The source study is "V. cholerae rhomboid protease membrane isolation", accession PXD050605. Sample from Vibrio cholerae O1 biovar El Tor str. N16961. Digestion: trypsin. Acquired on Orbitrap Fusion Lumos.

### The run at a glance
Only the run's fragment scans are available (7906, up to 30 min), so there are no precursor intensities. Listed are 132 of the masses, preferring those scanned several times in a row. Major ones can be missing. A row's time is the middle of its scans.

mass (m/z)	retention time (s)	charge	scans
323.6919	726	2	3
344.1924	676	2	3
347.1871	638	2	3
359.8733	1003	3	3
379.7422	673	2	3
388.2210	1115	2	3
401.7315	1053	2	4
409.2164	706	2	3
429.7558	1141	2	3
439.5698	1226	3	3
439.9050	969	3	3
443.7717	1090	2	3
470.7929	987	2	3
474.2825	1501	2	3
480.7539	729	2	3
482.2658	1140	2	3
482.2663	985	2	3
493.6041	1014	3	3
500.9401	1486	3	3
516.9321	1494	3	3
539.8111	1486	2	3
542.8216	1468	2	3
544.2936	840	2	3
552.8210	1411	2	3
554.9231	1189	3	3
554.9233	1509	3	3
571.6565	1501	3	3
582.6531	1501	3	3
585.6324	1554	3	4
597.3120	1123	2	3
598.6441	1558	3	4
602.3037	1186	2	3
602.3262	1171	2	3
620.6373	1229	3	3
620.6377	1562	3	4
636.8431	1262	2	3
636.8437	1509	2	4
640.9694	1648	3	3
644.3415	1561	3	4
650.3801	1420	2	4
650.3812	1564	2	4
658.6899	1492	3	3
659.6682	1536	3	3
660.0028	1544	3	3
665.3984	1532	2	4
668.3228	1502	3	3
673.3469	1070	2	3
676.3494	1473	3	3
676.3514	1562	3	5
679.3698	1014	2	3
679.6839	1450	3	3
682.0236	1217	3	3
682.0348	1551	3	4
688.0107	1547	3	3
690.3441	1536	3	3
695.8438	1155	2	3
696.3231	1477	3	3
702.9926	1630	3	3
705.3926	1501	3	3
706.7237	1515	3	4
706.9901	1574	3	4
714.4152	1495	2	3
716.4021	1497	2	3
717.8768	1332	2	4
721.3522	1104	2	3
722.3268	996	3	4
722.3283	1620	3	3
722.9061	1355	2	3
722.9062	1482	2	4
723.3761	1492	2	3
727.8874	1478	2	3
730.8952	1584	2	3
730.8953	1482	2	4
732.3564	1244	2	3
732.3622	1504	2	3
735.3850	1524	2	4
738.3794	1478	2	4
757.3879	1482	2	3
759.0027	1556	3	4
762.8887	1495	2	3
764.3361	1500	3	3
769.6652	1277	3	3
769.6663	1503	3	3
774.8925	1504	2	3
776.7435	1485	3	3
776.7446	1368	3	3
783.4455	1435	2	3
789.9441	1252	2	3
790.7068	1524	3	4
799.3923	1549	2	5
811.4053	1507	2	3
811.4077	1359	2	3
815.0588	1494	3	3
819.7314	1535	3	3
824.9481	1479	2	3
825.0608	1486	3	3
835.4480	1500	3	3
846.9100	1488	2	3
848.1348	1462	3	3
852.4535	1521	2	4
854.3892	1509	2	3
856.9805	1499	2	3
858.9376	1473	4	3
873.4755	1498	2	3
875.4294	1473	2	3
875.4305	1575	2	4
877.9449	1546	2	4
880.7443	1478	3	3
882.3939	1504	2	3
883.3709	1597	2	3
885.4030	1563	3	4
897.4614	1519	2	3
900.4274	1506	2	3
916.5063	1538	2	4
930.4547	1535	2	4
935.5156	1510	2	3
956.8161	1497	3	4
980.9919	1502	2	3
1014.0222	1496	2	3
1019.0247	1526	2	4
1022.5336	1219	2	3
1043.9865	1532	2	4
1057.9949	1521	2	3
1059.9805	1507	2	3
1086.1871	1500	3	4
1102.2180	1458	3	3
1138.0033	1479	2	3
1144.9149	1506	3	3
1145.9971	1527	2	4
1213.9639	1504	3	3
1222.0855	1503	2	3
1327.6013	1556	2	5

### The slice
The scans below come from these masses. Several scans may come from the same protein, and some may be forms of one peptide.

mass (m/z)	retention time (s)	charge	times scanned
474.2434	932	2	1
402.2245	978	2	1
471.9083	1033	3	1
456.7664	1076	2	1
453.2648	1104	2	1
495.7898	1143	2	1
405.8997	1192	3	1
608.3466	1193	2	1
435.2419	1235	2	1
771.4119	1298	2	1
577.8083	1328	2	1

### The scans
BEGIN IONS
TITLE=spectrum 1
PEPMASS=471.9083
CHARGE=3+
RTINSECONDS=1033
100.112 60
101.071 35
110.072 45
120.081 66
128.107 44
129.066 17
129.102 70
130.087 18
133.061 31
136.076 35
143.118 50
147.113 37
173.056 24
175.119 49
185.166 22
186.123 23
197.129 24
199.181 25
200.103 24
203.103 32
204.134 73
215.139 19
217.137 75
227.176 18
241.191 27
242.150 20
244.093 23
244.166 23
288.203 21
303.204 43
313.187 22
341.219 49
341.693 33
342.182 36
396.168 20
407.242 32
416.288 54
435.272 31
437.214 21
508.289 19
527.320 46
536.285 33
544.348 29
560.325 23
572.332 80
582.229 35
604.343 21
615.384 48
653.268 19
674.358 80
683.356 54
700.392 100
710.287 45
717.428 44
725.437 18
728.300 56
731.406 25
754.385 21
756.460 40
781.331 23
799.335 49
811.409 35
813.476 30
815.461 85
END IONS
Fragment ions: {"147.113": "y1 +K", "204.134": "y2 +G", "303.204": "y3 +V", "416.288": "y4 +L", "544.348": "y5 +Q", "615.384": "y6 +A", "728.300": "b7", "799.335": "b8 +A", "129.102": "y1-18", "130.087": "y1-17", "186.123": "y2-18", "527.320": "y5-17", "396.168": "b3-18", "582.229": "b5-18", "653.268": "b6-18", "710.287": "b7-18", "781.331": "b8-18", "200.103": "int AGA", "244.093": "int DAG", "313.187": "int AQL", "341.219": "int QLV", "101.071": "Imm-Q", "110.072": "Imm-H", "120.081": "Imm-F"}
Top candidate: EFHADAGAAQLVGK (prob. 99%)
From: Protease HtpX (htpX, Q9KSY9)
Further peaks fit a co-eluting peptide: MLQHFIR, 2+, precursor 472.76. Ions: y1 175.119, y2 288.203, y3 435.272, y4 572.332, y5 700.392, y6 813.476

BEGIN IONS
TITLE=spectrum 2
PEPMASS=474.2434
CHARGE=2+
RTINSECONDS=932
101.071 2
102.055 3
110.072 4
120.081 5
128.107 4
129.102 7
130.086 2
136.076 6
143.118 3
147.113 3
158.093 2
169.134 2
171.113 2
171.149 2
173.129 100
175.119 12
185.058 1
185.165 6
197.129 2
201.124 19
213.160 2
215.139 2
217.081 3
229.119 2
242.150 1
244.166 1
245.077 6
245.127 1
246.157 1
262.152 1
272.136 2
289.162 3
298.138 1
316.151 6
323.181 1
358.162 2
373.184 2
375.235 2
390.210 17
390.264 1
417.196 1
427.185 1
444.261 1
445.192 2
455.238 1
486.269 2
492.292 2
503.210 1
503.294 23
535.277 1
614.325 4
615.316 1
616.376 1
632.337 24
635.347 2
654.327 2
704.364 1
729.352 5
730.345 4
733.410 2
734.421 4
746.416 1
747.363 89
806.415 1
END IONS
Fragment ions: {"175.119": "y1 +R", "289.162": "y2 +N", "390.210": "y3 +T", "503.294": "y4 +L", "632.337": "y5 +E", "747.363": "y6 +D", "201.124": "b2 +SL", "316.151": "b3 +D", "445.192": "b4 +E", "158.093": "y1-17", "272.136": "y2-17", "373.184": "y3-17", "486.269": "y4-17", "614.325": "y5-18", "615.316": "y5-17", "729.352": "y6-18", "298.138": "b3-18", "427.185": "b4-18", "173.129": "a2", "417.196": "a4", "197.129": "int LT-18", "215.139": "int LT", "217.081": "int DE-28", "229.119": "int LD", "245.077": "int DE", "358.162": "int LDE", "102.055": "Imm-E"}
Top candidate: SLDELTNR (prob. 99%)
From: HPt domain-containing protein (VC_2038, Q9KQG0)

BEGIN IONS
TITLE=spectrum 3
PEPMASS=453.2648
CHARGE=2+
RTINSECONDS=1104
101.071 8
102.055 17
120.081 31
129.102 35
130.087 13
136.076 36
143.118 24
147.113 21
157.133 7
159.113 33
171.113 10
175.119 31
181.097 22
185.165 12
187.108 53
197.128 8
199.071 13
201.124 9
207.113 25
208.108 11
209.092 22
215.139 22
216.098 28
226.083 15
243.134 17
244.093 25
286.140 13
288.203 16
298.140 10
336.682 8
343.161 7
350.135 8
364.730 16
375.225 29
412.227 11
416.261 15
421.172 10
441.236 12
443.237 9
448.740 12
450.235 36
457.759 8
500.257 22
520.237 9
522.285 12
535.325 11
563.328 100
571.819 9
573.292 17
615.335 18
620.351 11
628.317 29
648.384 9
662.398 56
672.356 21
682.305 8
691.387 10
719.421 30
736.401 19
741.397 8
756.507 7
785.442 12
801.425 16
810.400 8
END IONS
Fragment ions: {"175.119": "y1 +R", "288.203": "y2 +L", "416.261": "y3 +Q", "691.387": "y5 +KM[Oxidation]", "215.139": "b2 +IT", "197.128": "b2-18", "101.071": "Imm-Q"}
Top candidate: ITKM[Oxidation]QLR (prob. 50%)
From: mannan endo-1,4-beta-mannosidase (EYB64_03850, A0A7Z7YGK4), if the peptide is right

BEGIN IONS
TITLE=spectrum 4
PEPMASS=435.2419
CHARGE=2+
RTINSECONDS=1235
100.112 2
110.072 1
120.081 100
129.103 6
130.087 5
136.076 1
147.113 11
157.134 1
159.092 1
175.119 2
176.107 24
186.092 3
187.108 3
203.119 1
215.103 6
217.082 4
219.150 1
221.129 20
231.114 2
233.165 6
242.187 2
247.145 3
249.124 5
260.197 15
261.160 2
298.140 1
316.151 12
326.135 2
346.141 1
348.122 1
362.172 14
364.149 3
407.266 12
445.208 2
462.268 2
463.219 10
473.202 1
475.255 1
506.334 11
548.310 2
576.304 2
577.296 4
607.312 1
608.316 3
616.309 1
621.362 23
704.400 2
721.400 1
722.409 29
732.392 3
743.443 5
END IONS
Fragment ions: {"147.113": "y1 +K", "260.197": "y2 +I", "407.266": "y3 +F", "506.334": "y4 +V", "621.362": "y5 +D", "722.409": "y6 +T", "249.124": "b2 +FT", "364.149": "b3 +D", "463.219": "b4 +V", "129.103": "y1-18", "130.087": "y1-17", "242.187": "y2-18", "704.400": "y6-18", "231.114": "b2-18", "346.141": "b3-18", "445.208": "b4-18", "221.129": "a2", "187.108": "int DV-28", "215.103": "int DV", "217.082": "int TD", "219.150": "int VF-28", "233.165": "int FI-28", "247.145": "int VF", "261.160": "int FI", "298.140": "int TDV-18", "316.151": "int TDV", "362.172": "int DVF", "475.255": "int DVFI", "120.081": "Imm-F"}
Top candidate: FTDVFIK (prob. 99%)
From: Multidrug resistance protein, putative (VC_0164, Q9KVI2)

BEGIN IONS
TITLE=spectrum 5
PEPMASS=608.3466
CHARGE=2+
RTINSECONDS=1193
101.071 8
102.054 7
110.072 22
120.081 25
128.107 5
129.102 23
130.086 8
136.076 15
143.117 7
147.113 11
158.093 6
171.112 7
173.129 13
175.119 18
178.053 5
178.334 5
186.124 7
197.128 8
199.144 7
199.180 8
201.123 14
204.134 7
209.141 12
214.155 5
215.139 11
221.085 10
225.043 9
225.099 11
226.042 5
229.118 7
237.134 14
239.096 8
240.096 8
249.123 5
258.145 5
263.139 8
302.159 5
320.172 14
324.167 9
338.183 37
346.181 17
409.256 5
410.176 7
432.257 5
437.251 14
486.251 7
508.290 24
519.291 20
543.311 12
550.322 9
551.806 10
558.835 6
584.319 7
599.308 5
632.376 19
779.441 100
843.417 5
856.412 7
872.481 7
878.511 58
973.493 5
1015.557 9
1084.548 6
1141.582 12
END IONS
Fragment ions: {"175.119": "y1 +R", "432.257": "y4 +ISG", "519.291": "y5 +S", "632.376": "y6 +L", "779.441": "y7 +F", "878.511": "y8 +V", "508.290": "y9^2+ +H", "551.806": "y10^2+ +S", "201.123": "b2 +IS", "338.183": "b3 +H", "437.251": "b4 +V", "584.319": "b5 +F", "158.093": "y1-17", "320.172": "b3-18", "173.129": "a2", "409.256": "a4", "209.141": "int HV-28", "225.099": "int SH", "237.134": "int HV", "258.145": "int ISG", "324.167": "int SHV", "110.072": "Imm-H", "120.081": "Imm-F"}
Top candidate: ISHVFLSISGR (prob. 99%)
From: Cell division protein FtsA (ftsA, Q9KPH0)

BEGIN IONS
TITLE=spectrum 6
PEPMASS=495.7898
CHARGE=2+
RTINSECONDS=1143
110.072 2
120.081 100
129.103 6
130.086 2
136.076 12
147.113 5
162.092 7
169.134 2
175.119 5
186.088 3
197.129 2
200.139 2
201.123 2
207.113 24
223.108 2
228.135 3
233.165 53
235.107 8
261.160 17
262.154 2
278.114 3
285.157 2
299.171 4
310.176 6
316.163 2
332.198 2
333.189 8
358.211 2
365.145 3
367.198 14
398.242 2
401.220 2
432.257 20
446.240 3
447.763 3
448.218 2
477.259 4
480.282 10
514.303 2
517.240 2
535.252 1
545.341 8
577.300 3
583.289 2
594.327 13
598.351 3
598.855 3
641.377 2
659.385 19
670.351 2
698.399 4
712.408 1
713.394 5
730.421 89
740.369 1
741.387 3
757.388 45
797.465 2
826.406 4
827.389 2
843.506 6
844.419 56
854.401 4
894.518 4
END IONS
Fragment ions: {"175.119": "y1 +R", "262.154": "y2 +S", "333.189": "y3 +A", "432.257": "y4 +V", "545.341": "y5 +I", "659.385": "y6 +N", "730.421": "y7 +A", "843.506": "y8 +I", "261.160": "b2 +FI", "332.198": "b3 +A", "446.240": "b4 +N", "316.163": "y3-17", "713.394": "y7-17", "712.408": "b7-17", "233.165": "a2", "186.088": "int AN", "200.139": "int NI-28", "228.135": "int NI", "299.171": "int IAN", "398.242": "int ANIV", "120.081": "Imm-F"}
Top candidate: FIANIVASR (prob. 99%)
From: Protease HtpX (htpX, Q9KSY9)

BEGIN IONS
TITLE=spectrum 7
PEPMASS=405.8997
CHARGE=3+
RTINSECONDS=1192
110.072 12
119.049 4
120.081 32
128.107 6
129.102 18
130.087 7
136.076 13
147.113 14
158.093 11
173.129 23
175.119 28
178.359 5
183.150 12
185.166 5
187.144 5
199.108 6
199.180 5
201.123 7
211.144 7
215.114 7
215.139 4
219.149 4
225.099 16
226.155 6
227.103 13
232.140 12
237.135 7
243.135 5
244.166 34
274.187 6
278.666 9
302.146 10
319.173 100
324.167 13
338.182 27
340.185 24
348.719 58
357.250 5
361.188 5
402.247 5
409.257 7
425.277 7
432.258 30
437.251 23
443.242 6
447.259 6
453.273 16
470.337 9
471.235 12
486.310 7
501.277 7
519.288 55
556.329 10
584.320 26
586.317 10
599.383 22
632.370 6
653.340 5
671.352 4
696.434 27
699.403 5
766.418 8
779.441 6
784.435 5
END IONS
The same neutral mass as scan 5, in a different charge state and at about the same time. Shared peaks include scan 5's b3, b4, b5, y1, y4, y5, y6 and y7.
Fragment ions: {"175.119": "y1 +R", "232.140": "y2 +G", "319.173": "y3 +S", "432.258": "y4 +I", "519.288": "y5 +S", "632.370": "y6 +L", "779.441": "y7 +F", "201.123": "b2 +IS", "338.182": "b3 +H", "437.251": "b4 +V", "584.320": "b5 +F", "784.435": "b7 +LS", "158.093": "y1-17", "215.114": "y2-17", "302.146": "y3-17", "501.277": "y5-18", "766.418": "b7-18", "173.129": "a2", "409.257": "a4", "225.099": "int SH", "237.135": "int HV", "324.167": "int SHV", "447.259": "int VFLS", "471.235": "int SHVF", "110.072": "Imm-H", "120.081": "Imm-F"}
Top candidate: ISHVFLSISGR (prob. 99%)
From: Cell division protein FtsA (ftsA, Q9KPH0)
Further peaks fit a co-eluting peptide: LPELLPK, 2+, precursor 405.26. Ions: y1 147.113, b2 211.144, y2 244.166, b3 340.185, y3 357.250, b4 453.273, y4 470.337, y6 696.434

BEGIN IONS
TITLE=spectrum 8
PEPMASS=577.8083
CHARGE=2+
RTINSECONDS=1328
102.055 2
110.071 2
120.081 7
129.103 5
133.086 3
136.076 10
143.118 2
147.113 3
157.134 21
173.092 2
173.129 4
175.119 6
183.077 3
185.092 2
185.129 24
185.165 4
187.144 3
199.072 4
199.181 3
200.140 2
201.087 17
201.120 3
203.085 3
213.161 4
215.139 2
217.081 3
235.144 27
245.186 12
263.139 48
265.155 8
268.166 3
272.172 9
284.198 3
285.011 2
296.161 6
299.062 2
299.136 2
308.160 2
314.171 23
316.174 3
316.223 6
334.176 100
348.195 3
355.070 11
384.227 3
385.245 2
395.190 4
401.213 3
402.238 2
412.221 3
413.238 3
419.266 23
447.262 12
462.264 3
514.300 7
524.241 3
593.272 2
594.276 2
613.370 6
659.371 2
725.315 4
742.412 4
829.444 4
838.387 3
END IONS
Fragment ions: {"175.119": "y1 +R", "272.172": "y2 +P", "401.213": "y3 +E", "514.300": "y4 +I", "613.370": "y5 +V", "742.412": "y6 +E", "829.444": "y7 +S", "308.160": "b3-18", "395.190": "b4-18", "524.241": "b5-18", "185.092": "a2", "102.055": "Imm-E"}
Top candidate: [Gln->pyro-Glu]-QTLSEVIEPR (prob. 90%)
From: Cell division protein FtsA (ftsA, Q9KPH0)

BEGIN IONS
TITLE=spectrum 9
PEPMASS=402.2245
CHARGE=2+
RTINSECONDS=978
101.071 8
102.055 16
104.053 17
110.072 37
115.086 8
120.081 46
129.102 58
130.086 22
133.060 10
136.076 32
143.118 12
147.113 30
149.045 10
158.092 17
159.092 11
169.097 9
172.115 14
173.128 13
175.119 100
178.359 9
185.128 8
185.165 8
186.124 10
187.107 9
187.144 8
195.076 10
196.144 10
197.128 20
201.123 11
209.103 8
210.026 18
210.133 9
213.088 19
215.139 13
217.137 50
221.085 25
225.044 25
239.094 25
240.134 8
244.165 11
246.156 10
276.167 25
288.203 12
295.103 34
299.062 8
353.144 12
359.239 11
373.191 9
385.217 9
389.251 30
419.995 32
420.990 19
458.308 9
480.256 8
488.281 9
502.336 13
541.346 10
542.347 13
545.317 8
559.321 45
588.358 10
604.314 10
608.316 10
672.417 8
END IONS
Fragment ions: {"175.119": "y1 +R", "488.281": "y4 +ALE", "559.321": "y5 +A", "672.417": "y6 +I", "158.092": "y1-17", "217.137": "a2", "102.055": "Imm-E", "104.053": "Imm-M"}
Top candidate: MIAALER (prob. 80%); else MLEALAR (prob. 15%)
Different peptides fit this precursor.
From: Protease HtpX (htpX, Q9KSY9), if the peptide is right

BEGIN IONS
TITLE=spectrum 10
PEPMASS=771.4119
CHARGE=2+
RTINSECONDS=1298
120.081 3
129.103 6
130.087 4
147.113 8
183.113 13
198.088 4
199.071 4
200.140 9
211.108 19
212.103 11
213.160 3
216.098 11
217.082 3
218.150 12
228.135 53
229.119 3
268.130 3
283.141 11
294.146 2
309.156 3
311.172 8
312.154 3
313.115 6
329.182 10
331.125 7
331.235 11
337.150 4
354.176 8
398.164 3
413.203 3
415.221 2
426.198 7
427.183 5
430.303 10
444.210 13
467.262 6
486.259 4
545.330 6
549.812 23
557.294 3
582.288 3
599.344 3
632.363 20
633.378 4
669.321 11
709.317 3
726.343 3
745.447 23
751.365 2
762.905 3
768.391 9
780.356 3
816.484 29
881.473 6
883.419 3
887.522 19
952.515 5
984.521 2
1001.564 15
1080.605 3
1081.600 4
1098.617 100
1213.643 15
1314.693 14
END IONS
Fragment ions: {"147.113": "y1 +K", "218.150": "y2 +A", "331.235": "y3 +L", "430.303": "y4 +V", "545.330": "y5 +D", "632.363": "y6 +S", "745.447": "y7 +L", "816.484": "y8 +A", "887.522": "y9 +A", "1001.564": "y10 +N", "1098.617": "y11 +P", "549.812": "y11^2+", "1213.643": "y12 +D", "1314.693": "y13 +T", "228.135": "b2 +LN", "329.182": "b3 +T", "444.210": "b4 +D", "726.343": "b7 +PNA", "129.103": "y1-18", "130.087": "y1-17", "1080.605": "y11-18", "1081.600": "y11-17", "211.108": "b2-17", "311.172": "b3-18", "312.154": "b3-17", "426.198": "b4-18", "427.183": "b4-17", "709.317": "b7-17", "780.356": "b8-17", "200.140": "a2", "762.905": "p-17^2+", "198.088": "int NT-18", "199.071": "int TD-18", "212.103": "int PN", "213.160": "int VL", "216.098": "int NT", "217.082": "int TD", "283.141": "int PNA", "313.115": "int NTD-18", "331.125": "int NTD", "354.176": "int PNAA", "415.221": "int LSDV", "467.262": "int PNAAL"}
Top candidate: LNTDPNAALSDVLAK (prob. 99%)
From: Multidrug resistance protein, putative (VC_0164, Q9KVI2)

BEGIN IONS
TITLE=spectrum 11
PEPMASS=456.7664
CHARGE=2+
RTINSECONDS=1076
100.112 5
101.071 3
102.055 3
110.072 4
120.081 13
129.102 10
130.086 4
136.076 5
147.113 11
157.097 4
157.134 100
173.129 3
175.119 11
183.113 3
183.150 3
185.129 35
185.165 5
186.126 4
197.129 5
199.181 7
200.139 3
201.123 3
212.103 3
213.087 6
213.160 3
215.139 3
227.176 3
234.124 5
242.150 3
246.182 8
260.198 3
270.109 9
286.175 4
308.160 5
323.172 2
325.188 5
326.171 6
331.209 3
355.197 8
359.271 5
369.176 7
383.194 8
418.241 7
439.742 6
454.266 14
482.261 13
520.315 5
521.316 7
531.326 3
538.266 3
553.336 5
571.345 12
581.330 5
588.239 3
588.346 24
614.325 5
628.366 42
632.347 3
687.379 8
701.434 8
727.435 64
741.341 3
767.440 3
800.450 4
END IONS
Fragment ions: {"175.119": "y1 +R", "331.209": "y3 +GV", "418.241": "y4 +S", "531.326": "y5 +L", "588.346": "y6 +G", "701.434": "y7 +L", "212.103": "b2 +NP", "325.188": "b3 +L", "308.160": "b3-17"}
Top candidate: NPLGLSGVR (prob. 90%)
From: Cell division protein FtsA (ftsA, Q9KPH0)

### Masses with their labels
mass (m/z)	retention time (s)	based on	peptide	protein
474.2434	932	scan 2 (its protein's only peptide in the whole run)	SLDELTNR	HPt domain-containing protein (Q9KQG0) (rests on one peptide)
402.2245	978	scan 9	MIAALER (uncertain)	htpX, if the peptide is right
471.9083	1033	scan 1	EFHADAGAAQLVGK	htpX
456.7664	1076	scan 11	NPLGLSGVR	ftsA
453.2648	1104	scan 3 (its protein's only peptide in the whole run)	ITKM[Oxidation]QLR (uncertain)	mannan endo-1,4-beta-mannosidase (A0A7Z7YGK4), if the peptide is right (rests on one peptide)
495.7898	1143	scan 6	FIANIVASR	htpX
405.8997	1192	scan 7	ISHVFLSISGR	ftsA
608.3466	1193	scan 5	ISHVFLSISGR	ftsA
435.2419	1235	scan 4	FTDVFIK	Multidrug resistance protein, putative (Q9KVI2)
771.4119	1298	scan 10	LNTDPNAALSDVLAK	Multidrug resistance protein, putative (Q9KVI2)
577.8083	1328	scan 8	[Gln->pyro-Glu]-QTLSEVIEPR	ftsA

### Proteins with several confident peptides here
- Scans 1 and 6: 2 peptides of Protease HtpX (htpX, Q9KSY9). These scans cover residues 173-181 and 221-234 of its 287 residues. Scan 9 may belong here too.
- Scans 4 and 10: 2 peptides of Multidrug resistance protein, putative (VC_0164, Q9KVI2). These scans cover residues 3-9 and 97-111 of its 1036 residues.
- Scans 5, 7, 8 and 11: 3 peptides of Cell division protein FtsA (ftsA, Q9KPH0). These scans cover residues 76-86, 145-153 and 291-300 of its 420 residues.